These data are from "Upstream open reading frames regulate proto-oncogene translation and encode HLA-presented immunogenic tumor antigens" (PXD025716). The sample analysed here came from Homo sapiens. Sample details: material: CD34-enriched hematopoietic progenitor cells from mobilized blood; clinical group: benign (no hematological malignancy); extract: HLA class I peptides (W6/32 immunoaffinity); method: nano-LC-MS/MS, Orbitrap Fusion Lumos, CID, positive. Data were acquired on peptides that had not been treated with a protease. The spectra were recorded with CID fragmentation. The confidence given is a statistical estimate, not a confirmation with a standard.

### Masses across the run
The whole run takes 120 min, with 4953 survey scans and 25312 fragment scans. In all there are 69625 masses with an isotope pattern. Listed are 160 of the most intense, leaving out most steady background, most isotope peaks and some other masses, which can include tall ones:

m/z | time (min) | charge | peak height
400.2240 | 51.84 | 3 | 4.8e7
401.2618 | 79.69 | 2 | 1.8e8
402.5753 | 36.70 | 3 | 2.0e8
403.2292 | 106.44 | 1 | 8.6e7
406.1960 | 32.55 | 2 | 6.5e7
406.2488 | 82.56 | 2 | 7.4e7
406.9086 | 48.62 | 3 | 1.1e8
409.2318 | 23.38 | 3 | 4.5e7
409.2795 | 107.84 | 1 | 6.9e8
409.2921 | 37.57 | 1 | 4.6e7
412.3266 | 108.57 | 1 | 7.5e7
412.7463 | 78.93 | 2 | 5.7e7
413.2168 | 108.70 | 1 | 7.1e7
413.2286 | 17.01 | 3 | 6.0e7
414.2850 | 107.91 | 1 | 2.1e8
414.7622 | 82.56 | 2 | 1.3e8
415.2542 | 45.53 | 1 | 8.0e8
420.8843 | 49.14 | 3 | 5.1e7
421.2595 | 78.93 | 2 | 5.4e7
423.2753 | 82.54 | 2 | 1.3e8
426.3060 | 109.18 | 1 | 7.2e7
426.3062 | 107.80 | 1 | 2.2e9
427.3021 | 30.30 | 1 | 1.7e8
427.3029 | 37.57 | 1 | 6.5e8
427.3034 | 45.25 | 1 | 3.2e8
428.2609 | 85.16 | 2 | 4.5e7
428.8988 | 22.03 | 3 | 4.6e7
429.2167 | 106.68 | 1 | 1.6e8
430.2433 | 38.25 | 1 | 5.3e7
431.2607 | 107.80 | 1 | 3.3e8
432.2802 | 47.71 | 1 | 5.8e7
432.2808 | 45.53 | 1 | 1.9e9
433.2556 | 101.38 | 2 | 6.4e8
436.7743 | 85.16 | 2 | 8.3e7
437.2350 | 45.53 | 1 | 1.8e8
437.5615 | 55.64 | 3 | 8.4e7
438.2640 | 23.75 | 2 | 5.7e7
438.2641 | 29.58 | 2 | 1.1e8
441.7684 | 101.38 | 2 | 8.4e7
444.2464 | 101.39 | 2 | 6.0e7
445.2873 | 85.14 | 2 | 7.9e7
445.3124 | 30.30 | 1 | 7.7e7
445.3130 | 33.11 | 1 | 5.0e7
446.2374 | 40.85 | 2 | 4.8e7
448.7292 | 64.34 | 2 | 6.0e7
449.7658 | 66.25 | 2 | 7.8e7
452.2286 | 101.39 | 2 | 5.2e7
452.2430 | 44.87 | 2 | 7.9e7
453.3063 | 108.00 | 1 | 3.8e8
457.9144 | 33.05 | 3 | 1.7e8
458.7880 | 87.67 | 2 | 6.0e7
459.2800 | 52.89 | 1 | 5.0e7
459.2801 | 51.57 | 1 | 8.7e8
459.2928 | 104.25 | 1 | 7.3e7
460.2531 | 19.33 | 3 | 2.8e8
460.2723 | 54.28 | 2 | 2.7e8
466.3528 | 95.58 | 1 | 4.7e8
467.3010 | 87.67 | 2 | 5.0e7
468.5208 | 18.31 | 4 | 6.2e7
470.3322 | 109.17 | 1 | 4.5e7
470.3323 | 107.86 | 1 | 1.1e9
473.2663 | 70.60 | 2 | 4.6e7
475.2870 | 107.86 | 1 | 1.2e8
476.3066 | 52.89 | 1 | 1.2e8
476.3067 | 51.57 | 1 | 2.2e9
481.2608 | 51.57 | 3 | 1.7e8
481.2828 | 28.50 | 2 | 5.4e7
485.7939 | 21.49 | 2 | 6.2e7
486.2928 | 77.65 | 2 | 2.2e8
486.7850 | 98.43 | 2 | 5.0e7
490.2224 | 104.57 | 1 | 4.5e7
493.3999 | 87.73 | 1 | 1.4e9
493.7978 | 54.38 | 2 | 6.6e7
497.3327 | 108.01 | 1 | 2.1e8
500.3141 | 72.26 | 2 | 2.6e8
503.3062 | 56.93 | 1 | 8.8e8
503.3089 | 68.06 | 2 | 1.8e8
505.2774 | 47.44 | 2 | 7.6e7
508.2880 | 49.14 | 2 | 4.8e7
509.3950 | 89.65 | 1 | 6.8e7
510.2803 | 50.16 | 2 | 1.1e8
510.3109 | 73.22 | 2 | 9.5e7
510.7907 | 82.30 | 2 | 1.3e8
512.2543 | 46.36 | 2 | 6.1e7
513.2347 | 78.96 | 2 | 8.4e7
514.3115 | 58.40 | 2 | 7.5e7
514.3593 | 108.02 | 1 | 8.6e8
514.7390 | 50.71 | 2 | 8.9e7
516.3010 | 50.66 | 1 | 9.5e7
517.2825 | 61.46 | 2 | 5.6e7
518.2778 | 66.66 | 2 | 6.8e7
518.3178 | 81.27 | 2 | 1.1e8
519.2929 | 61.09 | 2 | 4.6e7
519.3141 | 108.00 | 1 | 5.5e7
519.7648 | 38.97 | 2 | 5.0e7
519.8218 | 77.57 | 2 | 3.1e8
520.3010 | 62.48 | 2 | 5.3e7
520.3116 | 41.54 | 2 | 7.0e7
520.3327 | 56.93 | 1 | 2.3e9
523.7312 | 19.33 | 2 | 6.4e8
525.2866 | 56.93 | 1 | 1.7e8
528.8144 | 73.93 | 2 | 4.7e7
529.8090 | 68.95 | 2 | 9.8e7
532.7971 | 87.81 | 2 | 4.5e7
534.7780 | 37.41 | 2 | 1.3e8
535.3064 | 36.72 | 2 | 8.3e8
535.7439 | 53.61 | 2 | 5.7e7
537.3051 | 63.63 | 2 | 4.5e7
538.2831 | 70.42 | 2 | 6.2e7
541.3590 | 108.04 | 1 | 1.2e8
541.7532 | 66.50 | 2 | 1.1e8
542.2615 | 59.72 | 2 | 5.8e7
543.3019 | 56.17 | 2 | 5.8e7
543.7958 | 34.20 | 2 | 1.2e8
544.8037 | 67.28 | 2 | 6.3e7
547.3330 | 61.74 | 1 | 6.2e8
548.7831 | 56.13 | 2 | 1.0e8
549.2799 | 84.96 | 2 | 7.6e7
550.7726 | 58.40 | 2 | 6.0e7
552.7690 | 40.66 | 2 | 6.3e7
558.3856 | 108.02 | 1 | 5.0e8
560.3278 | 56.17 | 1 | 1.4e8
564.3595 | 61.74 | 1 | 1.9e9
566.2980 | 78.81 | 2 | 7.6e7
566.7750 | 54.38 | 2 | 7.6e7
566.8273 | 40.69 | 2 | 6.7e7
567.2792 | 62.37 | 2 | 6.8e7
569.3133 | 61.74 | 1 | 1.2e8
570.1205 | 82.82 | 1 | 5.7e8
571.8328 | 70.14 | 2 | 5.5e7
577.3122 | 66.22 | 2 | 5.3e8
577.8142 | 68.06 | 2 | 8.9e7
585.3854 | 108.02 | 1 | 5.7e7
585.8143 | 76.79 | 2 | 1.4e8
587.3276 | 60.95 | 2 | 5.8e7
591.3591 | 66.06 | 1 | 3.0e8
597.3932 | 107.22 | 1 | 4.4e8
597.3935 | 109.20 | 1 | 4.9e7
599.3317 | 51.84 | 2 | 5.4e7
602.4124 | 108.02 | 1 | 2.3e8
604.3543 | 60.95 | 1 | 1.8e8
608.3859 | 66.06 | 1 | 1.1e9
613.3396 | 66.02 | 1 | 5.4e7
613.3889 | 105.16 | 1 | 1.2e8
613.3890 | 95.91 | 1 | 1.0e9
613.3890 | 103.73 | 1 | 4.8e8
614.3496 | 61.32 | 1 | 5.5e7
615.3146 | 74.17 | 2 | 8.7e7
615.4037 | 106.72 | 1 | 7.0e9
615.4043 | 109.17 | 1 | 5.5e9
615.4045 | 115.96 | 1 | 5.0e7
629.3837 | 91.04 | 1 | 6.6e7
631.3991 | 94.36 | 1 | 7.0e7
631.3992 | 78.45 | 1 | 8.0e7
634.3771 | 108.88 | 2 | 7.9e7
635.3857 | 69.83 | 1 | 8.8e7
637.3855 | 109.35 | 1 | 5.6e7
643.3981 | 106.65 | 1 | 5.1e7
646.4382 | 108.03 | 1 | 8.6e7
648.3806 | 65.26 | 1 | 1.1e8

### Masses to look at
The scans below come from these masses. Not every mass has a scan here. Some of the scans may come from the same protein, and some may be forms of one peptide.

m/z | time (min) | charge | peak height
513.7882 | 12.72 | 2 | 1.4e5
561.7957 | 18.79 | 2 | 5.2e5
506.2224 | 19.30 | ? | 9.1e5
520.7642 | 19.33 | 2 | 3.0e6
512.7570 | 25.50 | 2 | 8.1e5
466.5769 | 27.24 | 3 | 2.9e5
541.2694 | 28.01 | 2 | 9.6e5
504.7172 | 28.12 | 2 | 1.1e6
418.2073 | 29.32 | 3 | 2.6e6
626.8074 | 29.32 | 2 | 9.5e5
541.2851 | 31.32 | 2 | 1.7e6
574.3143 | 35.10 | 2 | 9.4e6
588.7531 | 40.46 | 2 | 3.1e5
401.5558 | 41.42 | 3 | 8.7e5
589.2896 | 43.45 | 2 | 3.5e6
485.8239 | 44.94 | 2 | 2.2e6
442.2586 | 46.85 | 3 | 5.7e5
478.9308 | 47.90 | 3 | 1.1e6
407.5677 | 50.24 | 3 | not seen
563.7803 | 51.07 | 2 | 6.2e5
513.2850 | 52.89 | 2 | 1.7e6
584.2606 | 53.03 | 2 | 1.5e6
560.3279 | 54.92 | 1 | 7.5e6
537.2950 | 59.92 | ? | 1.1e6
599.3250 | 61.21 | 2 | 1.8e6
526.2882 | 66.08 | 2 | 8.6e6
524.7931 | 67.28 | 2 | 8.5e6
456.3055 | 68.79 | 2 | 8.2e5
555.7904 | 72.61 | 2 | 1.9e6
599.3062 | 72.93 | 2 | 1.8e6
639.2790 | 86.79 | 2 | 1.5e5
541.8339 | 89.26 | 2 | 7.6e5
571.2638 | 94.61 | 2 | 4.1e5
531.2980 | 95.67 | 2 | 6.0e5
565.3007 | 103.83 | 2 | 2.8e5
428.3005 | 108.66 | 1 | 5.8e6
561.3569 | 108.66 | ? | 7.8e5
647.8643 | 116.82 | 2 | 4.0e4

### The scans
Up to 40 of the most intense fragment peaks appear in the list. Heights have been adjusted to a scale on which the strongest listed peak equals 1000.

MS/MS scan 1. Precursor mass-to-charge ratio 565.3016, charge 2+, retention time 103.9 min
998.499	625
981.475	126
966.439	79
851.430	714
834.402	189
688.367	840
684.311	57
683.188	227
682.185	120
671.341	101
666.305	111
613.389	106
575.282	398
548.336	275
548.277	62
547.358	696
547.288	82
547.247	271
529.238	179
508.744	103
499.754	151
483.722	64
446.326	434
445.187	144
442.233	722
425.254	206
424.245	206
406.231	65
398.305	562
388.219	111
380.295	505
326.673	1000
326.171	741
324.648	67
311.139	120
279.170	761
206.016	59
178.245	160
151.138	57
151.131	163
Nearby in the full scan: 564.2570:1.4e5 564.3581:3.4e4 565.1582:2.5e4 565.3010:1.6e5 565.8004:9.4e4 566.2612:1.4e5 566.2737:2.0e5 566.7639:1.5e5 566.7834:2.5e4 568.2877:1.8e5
Assignment: M[+15.9949]DKALLYFI
Certainty: tentative
Other possibilities: ALFNELYFL, doubtful
More than one peptide fits the precursor and some of the fragments.
Interpreted peaks for the leading candidate: 688.367 (b6), 279.170 (y2), 442.233 (y3), 851.430 (b7), 998.499 (b8), 575.282 (b5), 834.402 (b7-NH3), 499.754 (b8++), 981.475 (b8-NH3), 671.341 (b6-NH3), 547.288 (a5)

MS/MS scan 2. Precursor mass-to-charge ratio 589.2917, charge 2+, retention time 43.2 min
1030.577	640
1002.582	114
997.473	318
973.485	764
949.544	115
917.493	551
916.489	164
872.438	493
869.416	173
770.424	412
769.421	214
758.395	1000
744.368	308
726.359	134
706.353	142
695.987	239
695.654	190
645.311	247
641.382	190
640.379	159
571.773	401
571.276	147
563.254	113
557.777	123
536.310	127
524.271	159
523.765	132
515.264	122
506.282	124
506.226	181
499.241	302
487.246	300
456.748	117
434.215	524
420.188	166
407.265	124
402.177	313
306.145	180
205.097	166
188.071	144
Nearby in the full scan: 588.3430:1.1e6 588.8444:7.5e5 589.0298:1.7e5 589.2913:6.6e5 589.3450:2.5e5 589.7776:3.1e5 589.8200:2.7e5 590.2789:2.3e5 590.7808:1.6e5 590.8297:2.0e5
Assignment: RYNPNLNTW
Certainty: confident
Interpreted peaks: 758.395 (b6), 973.485 (b8), 434.215 (b3), 872.438 (b7), 402.177 (y3-H2O), 744.368 (y6), 487.246 (b8++), 645.311 (b5), 306.145 (y2), 205.097 (y1), 420.188 (y3), 726.359 (y6-H2O), 515.264 (y4-H2O)
Probable second peptide in the scan: ARIVAEEFLK (2+, m/z 588.34): 407.265 (y3), 536.310 (y4), 640.379 (b6), 769.421 (b7), 916.489 (b8)

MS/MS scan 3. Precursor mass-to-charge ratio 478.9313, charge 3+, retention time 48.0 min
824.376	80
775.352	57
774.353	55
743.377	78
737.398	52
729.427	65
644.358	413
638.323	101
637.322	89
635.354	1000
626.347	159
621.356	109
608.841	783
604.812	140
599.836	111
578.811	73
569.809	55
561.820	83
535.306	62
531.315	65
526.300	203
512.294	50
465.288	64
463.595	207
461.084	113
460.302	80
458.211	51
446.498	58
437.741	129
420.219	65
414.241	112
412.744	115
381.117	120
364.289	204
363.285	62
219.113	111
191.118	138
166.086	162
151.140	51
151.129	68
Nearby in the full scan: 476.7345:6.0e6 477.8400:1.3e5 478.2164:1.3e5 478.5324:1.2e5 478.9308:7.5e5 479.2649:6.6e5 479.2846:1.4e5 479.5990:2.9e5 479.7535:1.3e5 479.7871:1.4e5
Assignment: FAFKDKYKQIF
Certainty: tentative
Other possibilities: FAFKDKYKQLF, doubtful
Leucine and isoleucine cannot be told apart here.
Interpreted peaks for the leading candidate: 635.354 (b10++), 608.841 (y9++), 644.358 (y10++), 526.300 (y8-H2O++), 166.086 (y1), 626.347 (b10-H2O++), 191.118 (a2), 599.836 (y9-H2O++), 219.113 (b2), 578.811 (b9++), 535.306 (y8++), 569.809 (b9-H2O++), 737.398 (b6)

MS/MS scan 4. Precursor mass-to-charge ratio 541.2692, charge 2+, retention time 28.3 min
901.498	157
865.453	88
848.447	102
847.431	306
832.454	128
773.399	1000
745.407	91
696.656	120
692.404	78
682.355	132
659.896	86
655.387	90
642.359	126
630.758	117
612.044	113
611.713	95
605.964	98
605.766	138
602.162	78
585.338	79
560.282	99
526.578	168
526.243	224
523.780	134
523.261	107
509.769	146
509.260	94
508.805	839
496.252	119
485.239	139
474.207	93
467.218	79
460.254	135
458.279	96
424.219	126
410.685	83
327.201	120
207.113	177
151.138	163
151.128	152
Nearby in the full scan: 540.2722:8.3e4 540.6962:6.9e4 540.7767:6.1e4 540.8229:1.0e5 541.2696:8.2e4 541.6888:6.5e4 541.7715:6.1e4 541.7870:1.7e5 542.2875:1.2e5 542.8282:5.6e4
Assignment: SFSTVHEKF
Certainty: fairly confident
Interpreted peaks: 847.431 (y7), 207.113 (a2), 424.219 (y7++), 560.282 (y4)

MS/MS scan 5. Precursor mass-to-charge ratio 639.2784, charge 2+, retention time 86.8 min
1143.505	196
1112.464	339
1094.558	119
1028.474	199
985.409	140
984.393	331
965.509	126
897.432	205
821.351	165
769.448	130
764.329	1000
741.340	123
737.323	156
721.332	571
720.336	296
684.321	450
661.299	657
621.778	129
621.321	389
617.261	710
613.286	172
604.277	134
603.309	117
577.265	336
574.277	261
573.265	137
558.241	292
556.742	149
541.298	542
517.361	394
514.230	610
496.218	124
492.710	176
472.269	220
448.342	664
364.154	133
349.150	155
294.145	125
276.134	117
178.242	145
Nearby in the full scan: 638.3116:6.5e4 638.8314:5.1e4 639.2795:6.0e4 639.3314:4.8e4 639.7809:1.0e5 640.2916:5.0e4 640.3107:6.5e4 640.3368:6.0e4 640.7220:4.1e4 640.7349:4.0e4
Assignment: QEDLMFGYQF
Certainty: confident
Interpreted peaks: 764.329 (b6), 617.261 (b5), 661.299 (y5), 514.230 (y4), 1112.464 (b9), 821.351 (b7), 349.150 (internal-GYQ), 294.145 (y2), 496.218 (y4-H2O), 276.134 (y2-H2O)

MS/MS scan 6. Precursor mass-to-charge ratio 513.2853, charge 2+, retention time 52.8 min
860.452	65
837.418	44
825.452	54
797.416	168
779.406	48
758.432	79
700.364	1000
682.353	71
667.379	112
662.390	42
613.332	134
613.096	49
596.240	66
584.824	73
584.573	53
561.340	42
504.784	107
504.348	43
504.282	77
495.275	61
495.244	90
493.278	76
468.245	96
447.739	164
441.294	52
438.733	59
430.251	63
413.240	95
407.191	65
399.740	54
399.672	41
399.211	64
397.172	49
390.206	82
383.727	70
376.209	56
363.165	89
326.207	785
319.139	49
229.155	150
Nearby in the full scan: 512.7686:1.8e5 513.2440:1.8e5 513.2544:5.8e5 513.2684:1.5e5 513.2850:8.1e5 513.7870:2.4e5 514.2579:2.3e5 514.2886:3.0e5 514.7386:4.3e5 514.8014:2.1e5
Assignment: RLDIDSPPI
Certainty: fairly confident
Other possibilities: AKEGAGVSPPL, doubtful
More than one peptide fits the precursor and some of the fragments.
Interpreted peaks for the leading candidate: 700.364 (b6), 326.207 (y3), 797.416 (b7), 447.739 (b8++), 229.155 (y2), 613.332 (b5), 413.240 (y4), 390.206 (b7-H2O++), 504.282 (prec-H2O++), 682.353 (b6-H2O), 399.211 (b7++), 438.733 (b8-H2O++), 397.172 (internal-DSPP), 779.406 (b7-H2O)

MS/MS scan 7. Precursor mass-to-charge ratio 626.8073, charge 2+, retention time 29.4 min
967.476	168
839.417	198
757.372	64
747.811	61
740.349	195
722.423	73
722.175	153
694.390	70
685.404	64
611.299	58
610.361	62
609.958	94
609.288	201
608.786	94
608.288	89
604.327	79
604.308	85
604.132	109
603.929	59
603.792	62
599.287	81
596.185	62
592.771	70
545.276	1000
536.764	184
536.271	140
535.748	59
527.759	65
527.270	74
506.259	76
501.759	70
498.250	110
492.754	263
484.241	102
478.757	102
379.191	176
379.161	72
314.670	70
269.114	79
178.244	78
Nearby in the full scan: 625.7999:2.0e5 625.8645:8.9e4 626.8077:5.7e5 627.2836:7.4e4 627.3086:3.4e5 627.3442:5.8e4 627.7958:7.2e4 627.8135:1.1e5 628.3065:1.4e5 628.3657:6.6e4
Assignment: RRWEEVQSY
Certainty: confident
Interpreted peaks: 492.754 (b7++), 839.417 (b6-NH3), 740.349 (b5-NH3), 379.191 (b5++), 967.476 (b7-NH3), 536.271 (b8++), 484.241 (b7-NH3++), 269.114 (y2), 527.270 (b8-H2O++), 379.161 (y3-H2O), 314.670 (b4++), 527.759 (b8-NH3++), 757.372 (b5)

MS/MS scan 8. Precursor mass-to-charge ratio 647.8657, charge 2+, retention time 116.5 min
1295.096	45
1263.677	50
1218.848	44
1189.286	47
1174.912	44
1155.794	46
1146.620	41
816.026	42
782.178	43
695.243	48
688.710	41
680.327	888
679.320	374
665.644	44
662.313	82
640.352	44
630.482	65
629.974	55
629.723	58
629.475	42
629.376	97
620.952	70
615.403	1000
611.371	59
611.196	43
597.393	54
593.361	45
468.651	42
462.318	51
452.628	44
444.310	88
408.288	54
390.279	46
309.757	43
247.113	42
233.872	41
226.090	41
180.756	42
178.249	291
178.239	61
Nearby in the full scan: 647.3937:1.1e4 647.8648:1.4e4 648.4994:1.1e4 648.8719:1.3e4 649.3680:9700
Assignment: none found

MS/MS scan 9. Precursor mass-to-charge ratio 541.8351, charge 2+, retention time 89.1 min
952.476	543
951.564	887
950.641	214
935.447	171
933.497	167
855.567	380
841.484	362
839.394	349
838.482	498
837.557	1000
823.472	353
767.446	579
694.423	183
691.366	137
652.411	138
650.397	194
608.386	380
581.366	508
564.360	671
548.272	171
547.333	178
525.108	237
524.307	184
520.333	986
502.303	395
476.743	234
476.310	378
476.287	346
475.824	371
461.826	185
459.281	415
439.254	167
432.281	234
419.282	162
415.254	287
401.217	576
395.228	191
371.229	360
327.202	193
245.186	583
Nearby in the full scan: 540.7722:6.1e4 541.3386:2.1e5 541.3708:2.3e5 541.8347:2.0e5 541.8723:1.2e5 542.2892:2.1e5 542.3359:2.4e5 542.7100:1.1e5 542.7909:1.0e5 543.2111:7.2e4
Assignment: KLPELWALL
Certainty: confident
Interpreted peaks: 951.564 (b8), 245.186 (y2), 767.446 (b6), 581.366 (b5), 838.482 (b7), 502.303 (y4), 841.484 (y7), 823.472 (y7-H2O), 476.287 (b8++)

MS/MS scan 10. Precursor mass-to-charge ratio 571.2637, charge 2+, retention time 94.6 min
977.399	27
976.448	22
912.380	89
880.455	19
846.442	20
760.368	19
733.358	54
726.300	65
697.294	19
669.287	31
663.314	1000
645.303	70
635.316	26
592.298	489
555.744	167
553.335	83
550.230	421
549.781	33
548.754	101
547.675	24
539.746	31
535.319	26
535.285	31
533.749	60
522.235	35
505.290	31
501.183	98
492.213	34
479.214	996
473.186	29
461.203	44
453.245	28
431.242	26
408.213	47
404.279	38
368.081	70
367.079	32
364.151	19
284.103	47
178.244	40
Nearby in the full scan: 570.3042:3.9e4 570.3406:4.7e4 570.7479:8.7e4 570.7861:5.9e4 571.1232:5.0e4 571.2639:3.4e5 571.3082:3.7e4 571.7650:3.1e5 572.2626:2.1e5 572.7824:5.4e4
Assignment: SEFWLPDTF
Certainty: confident
Interpreted peaks: 663.314 (b5), 479.214 (y4), 592.298 (y5), 550.230 (b4), 645.303 (b5-H2O), 461.203 (y4-H2O), 522.235 (a4), 635.316 (a5), 976.448 (b8), 760.368 (b6), 364.151 (b3)

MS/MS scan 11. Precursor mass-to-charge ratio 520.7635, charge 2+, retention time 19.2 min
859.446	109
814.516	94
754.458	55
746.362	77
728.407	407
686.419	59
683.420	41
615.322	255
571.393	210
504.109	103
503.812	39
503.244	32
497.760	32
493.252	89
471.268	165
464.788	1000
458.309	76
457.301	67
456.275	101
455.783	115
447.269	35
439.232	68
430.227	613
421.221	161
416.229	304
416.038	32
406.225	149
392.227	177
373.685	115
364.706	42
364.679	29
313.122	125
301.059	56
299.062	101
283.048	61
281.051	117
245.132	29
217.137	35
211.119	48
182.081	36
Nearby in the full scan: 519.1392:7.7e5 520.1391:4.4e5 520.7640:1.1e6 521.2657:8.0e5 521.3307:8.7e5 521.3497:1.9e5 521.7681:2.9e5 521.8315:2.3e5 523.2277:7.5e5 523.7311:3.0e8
Assignment: GRKGTDIMY
Certainty: fairly confident
Interpreted peaks: 430.227 (b8++), 728.407 (b7), 615.322 (b6), 421.221 (b8-H2O++), 313.122 (y2), 859.446 (b8), 364.706 (b7++), 182.081 (y1)

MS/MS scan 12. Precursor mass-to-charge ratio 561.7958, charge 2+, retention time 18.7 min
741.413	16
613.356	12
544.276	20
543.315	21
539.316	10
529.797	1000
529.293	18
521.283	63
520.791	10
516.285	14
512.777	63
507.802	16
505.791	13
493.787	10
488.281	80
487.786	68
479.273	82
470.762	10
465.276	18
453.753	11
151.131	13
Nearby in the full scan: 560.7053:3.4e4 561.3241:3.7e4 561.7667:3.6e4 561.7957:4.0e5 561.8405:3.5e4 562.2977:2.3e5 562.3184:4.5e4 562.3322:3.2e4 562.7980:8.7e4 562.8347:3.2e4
Assignment: RRFGIQAQM[+15.9949]
Certainty: tentative
Interpreted peaks: 529.797 (prec-CH4SO++), 479.273 (b8++), 741.413 (b6-NH3), 613.356 (b5-NH3), 470.762 (b8-NH3++)

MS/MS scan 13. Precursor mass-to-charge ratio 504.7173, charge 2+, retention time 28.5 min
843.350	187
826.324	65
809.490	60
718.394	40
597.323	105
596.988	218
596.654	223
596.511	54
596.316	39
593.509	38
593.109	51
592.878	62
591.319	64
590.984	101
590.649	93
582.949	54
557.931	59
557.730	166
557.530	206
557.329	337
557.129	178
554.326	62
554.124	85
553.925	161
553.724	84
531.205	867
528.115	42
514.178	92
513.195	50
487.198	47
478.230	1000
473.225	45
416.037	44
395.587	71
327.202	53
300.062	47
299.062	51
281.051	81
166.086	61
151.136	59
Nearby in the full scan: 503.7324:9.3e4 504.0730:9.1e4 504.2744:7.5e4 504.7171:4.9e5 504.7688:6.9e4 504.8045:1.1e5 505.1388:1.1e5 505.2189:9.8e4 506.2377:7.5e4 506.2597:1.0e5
Assignment: ATDNEPSQF
Certainty: fairly confident
Interpreted peaks: 478.230 (y4), 531.205 (b5), 843.350 (b8), 514.178 (b5-NH3), 826.324 (b8-NH3), 166.086 (y1), 513.195 (b5-H2O)

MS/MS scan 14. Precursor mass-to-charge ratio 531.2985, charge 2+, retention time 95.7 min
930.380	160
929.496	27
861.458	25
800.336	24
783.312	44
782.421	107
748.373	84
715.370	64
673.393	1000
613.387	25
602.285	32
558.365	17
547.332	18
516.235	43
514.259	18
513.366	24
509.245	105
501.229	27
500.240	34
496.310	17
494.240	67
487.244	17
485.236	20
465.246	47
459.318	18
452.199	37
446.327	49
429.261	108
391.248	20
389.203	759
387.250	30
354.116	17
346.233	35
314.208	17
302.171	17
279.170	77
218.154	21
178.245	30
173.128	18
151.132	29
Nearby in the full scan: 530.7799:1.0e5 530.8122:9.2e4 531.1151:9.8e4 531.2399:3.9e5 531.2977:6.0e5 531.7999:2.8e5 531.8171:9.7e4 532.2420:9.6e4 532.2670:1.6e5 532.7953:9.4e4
Assignment: ALLDLFSPSV
Certainty: tentative
Interpreted peaks: 673.393 (b6), 389.203 (y4), 302.171 (y3)

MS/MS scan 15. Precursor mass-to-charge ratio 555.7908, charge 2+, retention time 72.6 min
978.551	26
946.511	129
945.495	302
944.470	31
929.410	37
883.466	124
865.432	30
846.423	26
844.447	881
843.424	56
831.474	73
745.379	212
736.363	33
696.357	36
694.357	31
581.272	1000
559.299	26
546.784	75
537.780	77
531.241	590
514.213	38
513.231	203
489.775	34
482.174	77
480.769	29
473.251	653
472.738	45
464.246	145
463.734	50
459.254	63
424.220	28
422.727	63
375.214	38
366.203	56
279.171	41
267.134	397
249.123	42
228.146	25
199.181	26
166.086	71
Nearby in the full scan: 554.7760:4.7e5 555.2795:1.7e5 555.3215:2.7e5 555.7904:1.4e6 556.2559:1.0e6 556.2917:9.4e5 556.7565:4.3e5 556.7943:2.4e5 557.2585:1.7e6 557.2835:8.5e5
Assignment: ARFPSWVTF
Certainty: confident
Interpreted peaks: 844.447 (b7), 473.251 (b8++), 267.134 (y2), 945.495 (b8), 745.379 (b6), 464.246 (b8-H2O++), 546.784 (prec-H2O++), 166.086 (y1), 422.727 (b7++), 366.203 (y3), 249.123 (y2-H2O), 375.214 (b3), 736.363 (y6), 865.432 (y7-H2O), 559.299 (b5), 228.146 (b2)

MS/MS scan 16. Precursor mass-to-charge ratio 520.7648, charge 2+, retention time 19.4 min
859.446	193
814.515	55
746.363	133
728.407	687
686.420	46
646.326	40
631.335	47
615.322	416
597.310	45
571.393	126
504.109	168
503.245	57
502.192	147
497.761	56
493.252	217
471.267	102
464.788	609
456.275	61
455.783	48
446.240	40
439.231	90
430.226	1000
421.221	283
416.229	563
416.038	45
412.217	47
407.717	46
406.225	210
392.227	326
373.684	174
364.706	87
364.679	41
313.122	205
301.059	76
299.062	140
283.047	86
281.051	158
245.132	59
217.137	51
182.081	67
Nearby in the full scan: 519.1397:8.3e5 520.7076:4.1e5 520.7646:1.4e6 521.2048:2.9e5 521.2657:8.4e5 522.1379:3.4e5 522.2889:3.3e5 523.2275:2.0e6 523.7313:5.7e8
Same precursor as scan 11 and at about the same time. The peaks in common include that scan's b6, b7, b7++, b8, b8++, y1 and y2.
Assignment: GRKGTDIMY
Certainty: fairly confident
Interpreted peaks: 430.226 (b8++), 728.407 (b7), 615.322 (b6), 421.221 (b8-H2O++), 313.122 (y2), 859.446 (b8), 364.706 (b7++), 182.081 (y1), 245.132 (internal-IM), 217.137 (internal-IM-CO), 597.310 (b6-H2O)

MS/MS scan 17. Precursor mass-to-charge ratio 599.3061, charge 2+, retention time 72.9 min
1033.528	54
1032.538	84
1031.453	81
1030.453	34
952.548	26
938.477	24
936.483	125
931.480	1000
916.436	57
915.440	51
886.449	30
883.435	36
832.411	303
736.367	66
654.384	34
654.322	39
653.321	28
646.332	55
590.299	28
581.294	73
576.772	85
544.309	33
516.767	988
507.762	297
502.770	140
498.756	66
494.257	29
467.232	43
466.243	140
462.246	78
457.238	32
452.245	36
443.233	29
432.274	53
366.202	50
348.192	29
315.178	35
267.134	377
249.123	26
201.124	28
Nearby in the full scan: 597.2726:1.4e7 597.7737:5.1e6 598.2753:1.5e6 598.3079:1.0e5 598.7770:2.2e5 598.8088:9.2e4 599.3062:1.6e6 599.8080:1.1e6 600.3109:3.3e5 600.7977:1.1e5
Against scan 15, this peptide measures about 87.03 Da heavier. The peaks in common include that scan's y2, y3 and y6. Shifted by that mass: scan 15's b2 to 315.178 (b3 here), b3 to 462.246 (b4 here), b5 to 646.332 (b6 here), b6 to 832.411 (b7 here), b7 to 931.480 (b8 here).
Assignment: SARFPSWVTF
Certainty: confident
Interpreted peaks: 931.480 (b8), 516.767 (b9++), 267.134 (y2), 832.411 (b7), 507.762 (b9-H2O++), 466.243 (b8++), 462.246 (b4), 736.367 (y6), 646.332 (b6), 366.202 (y3), 883.435 (y7), 315.178 (b3), 457.238 (b8-H2O++), 348.192 (y3-H2O), 201.124 (internal-VT), 590.299 (prec-H2O++), 249.123 (y2-H2O)

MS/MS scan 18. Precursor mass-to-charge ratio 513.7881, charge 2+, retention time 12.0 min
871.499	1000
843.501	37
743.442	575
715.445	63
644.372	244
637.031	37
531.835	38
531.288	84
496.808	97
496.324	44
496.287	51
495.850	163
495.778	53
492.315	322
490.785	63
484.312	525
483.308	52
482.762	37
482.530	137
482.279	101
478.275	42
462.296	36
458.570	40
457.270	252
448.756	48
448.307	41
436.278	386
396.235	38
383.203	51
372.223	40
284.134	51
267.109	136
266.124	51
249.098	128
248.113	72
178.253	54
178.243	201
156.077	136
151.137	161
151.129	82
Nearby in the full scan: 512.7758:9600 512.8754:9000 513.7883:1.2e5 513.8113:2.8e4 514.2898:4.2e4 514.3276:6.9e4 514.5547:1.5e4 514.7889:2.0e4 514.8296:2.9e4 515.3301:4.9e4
Assignment: SRSSILVQH
Certainty: confident
Interpreted peaks: 871.499 (b8), 743.442 (b7), 644.372 (b6), 156.077 (y1), 267.109 (y2-NH3), 531.288 (b5), 715.445 (a7), 496.287 (y4), 284.134 (y2), 266.124 (y2-H2O), 383.203 (y3), 478.275 (y4-H2O), 372.223 (b7++), 843.501 (a8)

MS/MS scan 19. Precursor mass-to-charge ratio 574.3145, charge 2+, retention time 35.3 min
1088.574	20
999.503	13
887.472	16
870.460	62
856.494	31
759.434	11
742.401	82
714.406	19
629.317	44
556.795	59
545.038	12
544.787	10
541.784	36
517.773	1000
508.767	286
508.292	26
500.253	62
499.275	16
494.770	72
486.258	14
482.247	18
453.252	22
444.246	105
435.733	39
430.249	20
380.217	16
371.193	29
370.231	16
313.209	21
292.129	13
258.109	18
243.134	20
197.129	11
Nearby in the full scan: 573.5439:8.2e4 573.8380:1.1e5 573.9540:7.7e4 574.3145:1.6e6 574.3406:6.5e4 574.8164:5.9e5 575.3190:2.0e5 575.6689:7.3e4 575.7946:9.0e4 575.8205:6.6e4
Assignment: RRGEFIQEI
Certainty: confident
Interpreted peaks: 508.767 (b8++), 444.246 (b7++), 742.401 (b6-NH3), 500.253 (b8-NH3++), 870.460 (b7-NH3), 629.317 (b5-NH3), 435.733 (b7-NH3++), 371.193 (y3-H2O), 313.209 (b2), 243.134 (y2-H2O), 482.247 (b4-NH3), 370.231 (b3), 499.275 (b4), 380.217 (b6++), 999.503 (b8-NH3), 759.434 (b6)

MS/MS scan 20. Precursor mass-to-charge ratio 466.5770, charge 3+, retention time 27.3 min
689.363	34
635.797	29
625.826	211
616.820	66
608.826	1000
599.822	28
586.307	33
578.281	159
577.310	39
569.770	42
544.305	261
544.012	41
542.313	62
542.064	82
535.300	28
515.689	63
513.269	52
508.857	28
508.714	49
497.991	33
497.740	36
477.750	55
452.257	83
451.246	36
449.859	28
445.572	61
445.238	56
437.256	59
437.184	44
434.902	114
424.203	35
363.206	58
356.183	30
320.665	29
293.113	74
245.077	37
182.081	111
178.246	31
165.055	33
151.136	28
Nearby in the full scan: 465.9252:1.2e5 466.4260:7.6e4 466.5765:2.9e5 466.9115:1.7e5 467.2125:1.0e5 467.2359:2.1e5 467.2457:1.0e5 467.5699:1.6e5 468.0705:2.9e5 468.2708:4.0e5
Assignment: unknown

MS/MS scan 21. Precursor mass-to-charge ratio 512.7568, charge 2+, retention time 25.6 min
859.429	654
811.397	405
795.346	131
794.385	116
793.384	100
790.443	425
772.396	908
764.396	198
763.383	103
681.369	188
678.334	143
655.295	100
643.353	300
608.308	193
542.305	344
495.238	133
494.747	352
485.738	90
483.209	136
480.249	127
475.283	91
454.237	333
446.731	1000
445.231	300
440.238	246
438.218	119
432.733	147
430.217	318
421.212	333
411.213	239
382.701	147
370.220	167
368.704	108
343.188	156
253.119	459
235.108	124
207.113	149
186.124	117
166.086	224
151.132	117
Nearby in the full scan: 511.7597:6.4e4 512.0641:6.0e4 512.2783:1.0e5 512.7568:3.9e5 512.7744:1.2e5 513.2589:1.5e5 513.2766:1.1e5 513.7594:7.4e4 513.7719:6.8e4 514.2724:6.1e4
Assignment: NVRTATESF
Certainty: confident
Interpreted peaks: 446.731 (y8-H2O++), 772.396 (b7), 859.429 (b8), 253.119 (y2), 811.397 (y7), 542.305 (b5), 454.237 (b4-NH3), 421.212 (b8-H2O++), 430.217 (b8++), 643.353 (b6), 166.086 (y1), 370.220 (b3), 483.209 (y4), 235.108 (y2-H2O), 186.124 (a2), 793.384 (y7-H2O), 655.295 (y6)

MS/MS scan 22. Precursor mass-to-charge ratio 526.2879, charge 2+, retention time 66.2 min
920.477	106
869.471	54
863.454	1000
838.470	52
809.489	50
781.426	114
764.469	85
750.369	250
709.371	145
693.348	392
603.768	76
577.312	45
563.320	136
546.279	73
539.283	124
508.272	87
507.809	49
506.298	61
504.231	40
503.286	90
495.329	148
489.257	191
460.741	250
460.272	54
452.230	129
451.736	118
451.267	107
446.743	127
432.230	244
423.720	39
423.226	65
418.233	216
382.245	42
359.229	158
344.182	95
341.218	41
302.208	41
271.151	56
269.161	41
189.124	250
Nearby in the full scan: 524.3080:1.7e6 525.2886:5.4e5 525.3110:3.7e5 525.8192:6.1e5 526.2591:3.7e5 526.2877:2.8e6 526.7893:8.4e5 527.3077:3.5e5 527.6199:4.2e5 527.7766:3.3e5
Assignment: NRFAGFGIGL
Certainty: confident
Interpreted peaks: 863.454 (b8), 693.348 (b6), 189.124 (y2), 460.741 (b9++), 750.369 (b7), 432.230 (b8++), 489.257 (b4), 359.229 (y4), 563.320 (y6), 452.230 (b9-NH3++), 451.736 (b9-H2O++), 781.426 (y8), 920.477 (b9), 546.279 (b5), 423.226 (b8-H2O++), 506.298 (y5), 271.151 (b2), 302.208 (y3), 341.218 (y4-H2O), 423.720 (b8-NH3++)

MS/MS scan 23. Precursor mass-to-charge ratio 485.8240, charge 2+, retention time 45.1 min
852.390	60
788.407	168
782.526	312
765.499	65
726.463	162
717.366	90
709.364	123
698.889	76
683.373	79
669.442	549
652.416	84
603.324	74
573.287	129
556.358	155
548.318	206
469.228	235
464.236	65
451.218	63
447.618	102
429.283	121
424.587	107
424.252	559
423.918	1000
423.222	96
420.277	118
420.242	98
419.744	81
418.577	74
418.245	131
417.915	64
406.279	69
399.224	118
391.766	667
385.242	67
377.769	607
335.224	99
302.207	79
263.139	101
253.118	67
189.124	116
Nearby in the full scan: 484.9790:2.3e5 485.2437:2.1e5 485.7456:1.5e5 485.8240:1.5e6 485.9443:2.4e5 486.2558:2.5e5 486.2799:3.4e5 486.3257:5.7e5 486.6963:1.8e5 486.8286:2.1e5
Assignment: KRTGLLIGL
Certainty: confident
Interpreted peaks: 391.766 (b7++), 669.442 (b6), 782.526 (b7), 556.358 (b5), 420.277 (b8++), 189.124 (y2), 335.224 (b6++), 652.416 (b6-NH3), 302.207 (y3), 385.242 (internal-TGLL), 765.499 (b7-NH3)

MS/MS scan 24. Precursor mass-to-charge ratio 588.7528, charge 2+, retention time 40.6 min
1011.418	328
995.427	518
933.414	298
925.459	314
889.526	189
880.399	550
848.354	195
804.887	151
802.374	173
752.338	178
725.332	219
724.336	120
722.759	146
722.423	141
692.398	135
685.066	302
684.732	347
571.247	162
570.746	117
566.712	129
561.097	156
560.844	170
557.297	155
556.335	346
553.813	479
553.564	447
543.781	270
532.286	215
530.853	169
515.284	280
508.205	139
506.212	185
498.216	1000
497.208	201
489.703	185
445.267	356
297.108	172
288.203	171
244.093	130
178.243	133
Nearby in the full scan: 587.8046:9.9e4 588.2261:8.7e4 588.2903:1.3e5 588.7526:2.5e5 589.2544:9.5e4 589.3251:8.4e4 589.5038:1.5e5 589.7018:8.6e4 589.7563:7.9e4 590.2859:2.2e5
Assignment: NEMGHTPLDY
Certainty: fairly confident
Interpreted peaks: 498.216 (b9++), 880.399 (b8), 995.427 (b9), 933.414 (y8), 489.703 (b9-NH3++), 802.374 (y7), 297.108 (y2), 244.093 (b2)

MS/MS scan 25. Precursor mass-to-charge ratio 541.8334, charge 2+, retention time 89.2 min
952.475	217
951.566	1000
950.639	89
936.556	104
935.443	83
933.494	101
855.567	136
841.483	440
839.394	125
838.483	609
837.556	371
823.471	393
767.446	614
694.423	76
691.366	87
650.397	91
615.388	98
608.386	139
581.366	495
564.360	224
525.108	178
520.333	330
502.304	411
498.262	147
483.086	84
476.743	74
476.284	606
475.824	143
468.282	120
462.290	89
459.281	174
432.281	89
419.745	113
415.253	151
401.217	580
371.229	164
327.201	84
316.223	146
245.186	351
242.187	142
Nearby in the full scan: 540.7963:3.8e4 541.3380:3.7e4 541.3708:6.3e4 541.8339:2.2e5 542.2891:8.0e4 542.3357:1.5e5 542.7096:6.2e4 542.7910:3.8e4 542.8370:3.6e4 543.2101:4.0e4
Same precursor as scan 9 and at about the same time. Recurring here: scan 9's b5, b6, b7, b8, b8++, y2, y4 and y7.
Assignment: KLPELWALL
Certainty: confident
Interpreted peaks: 951.566 (b8), 767.446 (b6), 838.483 (b7), 476.284 (b8++), 581.366 (b5), 841.483 (y7), 502.304 (y4), 823.471 (y7-H2O), 245.186 (y2), 316.223 (y3), 242.187 (b2), 468.282 (b4), 419.745 (b7++), 936.556 (y8-H2O), 615.388 (y5)

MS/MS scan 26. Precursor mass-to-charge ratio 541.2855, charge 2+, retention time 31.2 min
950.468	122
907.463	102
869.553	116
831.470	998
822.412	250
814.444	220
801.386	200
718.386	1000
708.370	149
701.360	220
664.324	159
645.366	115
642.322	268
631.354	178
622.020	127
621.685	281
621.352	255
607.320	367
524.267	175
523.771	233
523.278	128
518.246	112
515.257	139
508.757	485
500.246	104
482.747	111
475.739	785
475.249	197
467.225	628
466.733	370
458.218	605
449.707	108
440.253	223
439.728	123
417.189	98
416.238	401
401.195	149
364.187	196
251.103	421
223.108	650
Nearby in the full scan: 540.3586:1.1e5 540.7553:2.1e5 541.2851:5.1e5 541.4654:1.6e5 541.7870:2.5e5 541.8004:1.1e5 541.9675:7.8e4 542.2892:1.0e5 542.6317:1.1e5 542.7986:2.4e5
Assignment: SYISRTNQL
Certainty: confident
Interpreted peaks: 718.386 (y6), 831.470 (y7), 475.739 (b8++), 223.108 (a2), 467.225 (b8-NH3++), 251.103 (b2), 416.238 (y7++), 466.733 (b8-H2O++), 607.320 (b5), 822.412 (b7), 814.444 (y7-NH3), 701.360 (y6-NH3), 475.249 (y4), 364.187 (b3), 631.354 (y5), 708.370 (b6), 950.468 (b8)

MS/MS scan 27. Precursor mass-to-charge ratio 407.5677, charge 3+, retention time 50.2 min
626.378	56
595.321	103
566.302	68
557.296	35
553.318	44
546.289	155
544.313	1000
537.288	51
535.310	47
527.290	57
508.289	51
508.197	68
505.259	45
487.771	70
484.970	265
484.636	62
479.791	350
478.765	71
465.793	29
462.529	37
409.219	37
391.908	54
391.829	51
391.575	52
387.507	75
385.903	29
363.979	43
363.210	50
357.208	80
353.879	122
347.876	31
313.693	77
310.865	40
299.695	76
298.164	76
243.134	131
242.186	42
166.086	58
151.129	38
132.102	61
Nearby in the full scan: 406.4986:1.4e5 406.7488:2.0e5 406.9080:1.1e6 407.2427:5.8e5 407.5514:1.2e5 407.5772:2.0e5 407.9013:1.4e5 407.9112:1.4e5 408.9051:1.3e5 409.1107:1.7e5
Assignment: GRLWISVARY
Certainty: fairly confident
Interpreted peaks: 595.321 (y5), 357.208 (b6++), 313.693 (b5++), 298.164 (y5++), 626.378 (b5), 508.289 (y4), 409.219 (y3)

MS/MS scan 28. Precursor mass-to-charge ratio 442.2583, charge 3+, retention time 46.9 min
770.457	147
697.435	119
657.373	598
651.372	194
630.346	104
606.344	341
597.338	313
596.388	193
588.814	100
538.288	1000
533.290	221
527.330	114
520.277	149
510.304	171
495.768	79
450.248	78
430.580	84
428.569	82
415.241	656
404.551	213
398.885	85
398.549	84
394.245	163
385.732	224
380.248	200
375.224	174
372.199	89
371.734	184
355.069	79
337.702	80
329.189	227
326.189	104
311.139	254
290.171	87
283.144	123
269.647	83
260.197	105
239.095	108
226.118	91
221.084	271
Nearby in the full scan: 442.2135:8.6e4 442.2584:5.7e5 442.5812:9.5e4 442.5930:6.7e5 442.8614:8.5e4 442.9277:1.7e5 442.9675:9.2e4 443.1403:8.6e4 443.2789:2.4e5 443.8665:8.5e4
Assignment: KRLEFLYDKL
Certainty: confident
Interpreted peaks: 538.288 (y4), 657.373 (b5-NH3), 597.338 (b9++), 329.189 (b5-NH3++), 385.732 (b6-NH3++), 533.290 (b8++), 651.372 (y5), 375.224 (y3), 510.304 (b4-NH3), 394.245 (b6++), 520.277 (y4-H2O), 770.457 (b6-NH3), 527.330 (b4), 260.197 (y2), 326.189 (y5++), 269.647 (y4++), 337.702 (b5++)

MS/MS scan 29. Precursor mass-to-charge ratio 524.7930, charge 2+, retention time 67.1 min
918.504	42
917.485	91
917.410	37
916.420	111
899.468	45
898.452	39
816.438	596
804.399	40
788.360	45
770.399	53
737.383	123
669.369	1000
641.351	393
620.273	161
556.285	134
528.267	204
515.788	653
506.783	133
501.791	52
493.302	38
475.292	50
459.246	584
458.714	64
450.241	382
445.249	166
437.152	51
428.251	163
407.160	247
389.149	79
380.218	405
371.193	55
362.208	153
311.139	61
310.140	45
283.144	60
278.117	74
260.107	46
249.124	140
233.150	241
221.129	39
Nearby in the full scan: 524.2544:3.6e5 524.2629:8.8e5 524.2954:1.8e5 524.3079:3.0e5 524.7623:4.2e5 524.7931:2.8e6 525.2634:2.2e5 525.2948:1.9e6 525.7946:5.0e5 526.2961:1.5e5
Assignment: no confident match
A peptide near this m/z would explain some peaks: FYPPDPAQL (2+, m/z 524.26): 311.139 (b2), 428.251 (y4), 620.273 (b5), 737.383 (y7), 788.360 (b7), 916.420 (b8)

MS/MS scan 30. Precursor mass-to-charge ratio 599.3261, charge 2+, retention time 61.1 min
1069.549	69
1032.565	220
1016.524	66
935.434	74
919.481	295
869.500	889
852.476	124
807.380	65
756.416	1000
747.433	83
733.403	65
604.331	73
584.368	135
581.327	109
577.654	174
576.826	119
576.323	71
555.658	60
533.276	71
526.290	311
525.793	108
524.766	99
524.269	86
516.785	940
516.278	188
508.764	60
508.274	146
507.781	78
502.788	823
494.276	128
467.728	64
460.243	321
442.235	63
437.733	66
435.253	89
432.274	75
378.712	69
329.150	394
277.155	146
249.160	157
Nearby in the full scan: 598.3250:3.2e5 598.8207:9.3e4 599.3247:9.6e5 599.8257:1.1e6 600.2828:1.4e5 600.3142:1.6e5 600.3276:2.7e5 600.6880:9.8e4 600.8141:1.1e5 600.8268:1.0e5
Assignment: KRLWGDIYF
Certainty: confident
Interpreted peaks: 756.416 (b6), 516.785 (b8++), 869.500 (b7), 329.150 (y2), 1032.565 (b8), 249.160 (internal-IY-CO), 277.155 (internal-IY), 508.274 (b8-NH3++), 584.368 (b4), 852.476 (b7-NH3), 435.253 (b7++), 507.781 (b8-H2O++), 1069.549 (y8), 378.712 (b6++), 442.235 (y3)

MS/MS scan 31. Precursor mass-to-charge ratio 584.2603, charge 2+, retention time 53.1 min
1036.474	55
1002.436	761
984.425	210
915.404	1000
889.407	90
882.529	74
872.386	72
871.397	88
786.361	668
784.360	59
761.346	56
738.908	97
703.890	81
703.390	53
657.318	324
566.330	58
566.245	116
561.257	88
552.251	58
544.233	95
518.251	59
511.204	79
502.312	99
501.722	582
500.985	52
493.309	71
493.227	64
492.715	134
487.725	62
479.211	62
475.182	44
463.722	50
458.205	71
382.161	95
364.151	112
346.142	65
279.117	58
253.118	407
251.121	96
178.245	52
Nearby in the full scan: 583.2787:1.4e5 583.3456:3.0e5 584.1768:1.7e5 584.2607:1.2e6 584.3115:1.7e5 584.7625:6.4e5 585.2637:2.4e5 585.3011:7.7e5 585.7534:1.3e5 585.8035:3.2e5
Assignment: MFQHIEESF
Certainty: confident
Interpreted peaks: 915.404 (b7), 1002.436 (b8), 786.361 (b6), 501.722 (b8++), 253.118 (y2), 657.318 (b5), 984.425 (b8-H2O), 492.715 (b8-H2O++), 364.151 (y3-H2O), 251.121 (a2), 382.161 (y3), 544.233 (b4), 889.407 (y7), 871.397 (y7-H2O), 511.204 (y4), 872.386 (y7-NH3), 458.205 (b7++), 279.117 (b2), 761.346 (y6), 1036.474 (y8)

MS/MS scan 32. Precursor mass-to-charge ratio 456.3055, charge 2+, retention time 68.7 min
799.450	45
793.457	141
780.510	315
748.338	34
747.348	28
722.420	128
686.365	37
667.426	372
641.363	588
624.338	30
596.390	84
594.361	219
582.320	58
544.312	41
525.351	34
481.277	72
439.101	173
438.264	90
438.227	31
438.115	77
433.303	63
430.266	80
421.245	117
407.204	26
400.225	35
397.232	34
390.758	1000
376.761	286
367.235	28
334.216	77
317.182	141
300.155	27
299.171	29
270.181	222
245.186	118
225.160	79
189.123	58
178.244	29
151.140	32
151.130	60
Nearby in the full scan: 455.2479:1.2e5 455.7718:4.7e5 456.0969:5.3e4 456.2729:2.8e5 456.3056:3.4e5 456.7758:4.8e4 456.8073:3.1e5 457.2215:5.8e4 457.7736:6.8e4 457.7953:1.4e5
Assignment: ARALLAALL
Certainty: tentative
Other possibilities: ALRALAAIL, doubtful; GVRIVAAIL, doubtful; RAALLAALL, doubtful
More than one peptide fits the precursor and some of the fragments.
Interpreted peaks for the leading candidate: 390.758 (b8++), 667.426 (b7), 780.510 (b8), 245.186 (y2), 596.390 (b6), 334.216 (b7++), 525.351 (b5)
Probable second peptide in the scan: GVLPNIQAV (2+, m/z 455.77): 189.123 (y2), 270.181 (b3), 317.182 (y3), 367.235 (b4), 430.266 (y4), 481.277 (b5), 544.312 (y5), 594.361 (b6), 641.363 (y6), 722.420 (b7), 793.457 (b8)

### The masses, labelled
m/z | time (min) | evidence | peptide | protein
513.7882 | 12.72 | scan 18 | SRSSILVQH | ZNF24
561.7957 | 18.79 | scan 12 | RRFGIQAQM[+15.9949] (uncertain) | PSMB3, if the peptide is right
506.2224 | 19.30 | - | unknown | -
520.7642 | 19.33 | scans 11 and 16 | GRKGTDIMY | SLC25A5
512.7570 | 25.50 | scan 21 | NVRTATESF | PKM
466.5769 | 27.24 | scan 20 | unknown | -
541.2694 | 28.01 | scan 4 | SFSTVHEKF | WDR36
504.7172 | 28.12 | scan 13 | ATDNEPSQF | EMILIN2
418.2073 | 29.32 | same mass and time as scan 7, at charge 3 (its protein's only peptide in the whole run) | RRWEEVQSY | KTN1 (rests on one peptide)
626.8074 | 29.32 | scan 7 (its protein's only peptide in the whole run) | RRWEEVQSY | KTN1 (rests on one peptide)
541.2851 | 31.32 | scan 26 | SYISRTNQL | AHCTF1
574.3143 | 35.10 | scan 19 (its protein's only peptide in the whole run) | RRGEFIQEI | OAS1 (rests on one peptide)
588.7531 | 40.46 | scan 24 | NEMGHTPLDY | CLPB
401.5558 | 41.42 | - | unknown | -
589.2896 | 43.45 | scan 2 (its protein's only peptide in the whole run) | RYNPNLNTW | KLHL11 (rests on one peptide)
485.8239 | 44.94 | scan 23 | KRTGLLIGL | AHCTF1
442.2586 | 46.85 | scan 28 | KRLEFLYDKL | SEC31A
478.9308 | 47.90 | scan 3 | FAFKDKYKQIF (I or L uncertain) | SLC25A5 (or a close relative)
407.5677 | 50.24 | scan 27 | GRLWISVARY | EFTUD2
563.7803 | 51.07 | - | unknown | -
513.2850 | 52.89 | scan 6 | RLDIDSPPI | PKM
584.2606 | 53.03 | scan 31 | MFQHIEESF | SMARCA2 (or a close relative)
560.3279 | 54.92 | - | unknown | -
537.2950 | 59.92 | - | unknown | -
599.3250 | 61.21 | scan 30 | KRLWGDIYF | EFTUD2
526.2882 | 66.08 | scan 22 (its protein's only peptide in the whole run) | NRFAGFGIGL | SLC25A46 (rests on one peptide)
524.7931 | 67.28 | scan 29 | unknown | -
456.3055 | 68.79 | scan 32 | ARALLAALL (only a guess) | -
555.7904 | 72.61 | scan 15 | ARFPSWVTF | STON2
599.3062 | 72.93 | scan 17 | SARFPSWVTF | STON2
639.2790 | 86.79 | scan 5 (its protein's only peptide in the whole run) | QEDLMFGYQF | ALOX5 (rests on one peptide)
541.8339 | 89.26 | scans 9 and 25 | KLPELWALL | SMARCA2 (or a close relative)
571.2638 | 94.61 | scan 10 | SEFWLPDTF | MAN2C1
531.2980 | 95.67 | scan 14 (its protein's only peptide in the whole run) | ALLDLFSPSV (only a guess) | HSF1, if the peptide is right (rests on one peptide)
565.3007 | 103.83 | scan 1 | M[+15.9949]DKALLYFI (uncertain) | -
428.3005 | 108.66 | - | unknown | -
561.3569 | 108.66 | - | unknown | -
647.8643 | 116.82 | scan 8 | unknown | -

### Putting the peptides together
- Scans 3, 11 and 16: 2 peptides of ADP/ATP translocase 2 (SLC25A5, P05141). These scans cover residues 89-99 and 243-251 of its 298 residues. 1 of the peptides could also come from a close relative.
- Scans 6 and 21: 2 peptides of Pyruvate kinase PKM (PKM, P14618). These scans cover residues 32-40 and 90-98 of its 531 residues.
- Scans 9, 25 and 31: 2 peptides of SWI/SNF-related matrix-associated actin-dependent regulator of chromatin subfamily A member 2 (SMARCA2, P51531). These scans cover residues 887-895 and 1021-1029 of its 1590 residues. Each could also come from a close relative.
- Scans 15 and 17: 2 peptides of Stonin-2 (STON2, Q8WXE9). These scans cover residues 226-235 of its 905 residues.
- Scans 23 and 26: 2 peptides of Protein ELYS (AHCTF1, Q8WYP5). These scans cover residues 90-98 and 227-235 of its 2266 residues.
- Scans 27 and 30: 2 peptides of 116 kDa U5 small nuclear ribonucleoprotein component (EFTUD2, Q15029). These scans cover residues 341-349 and 528-537 of its 972 residues.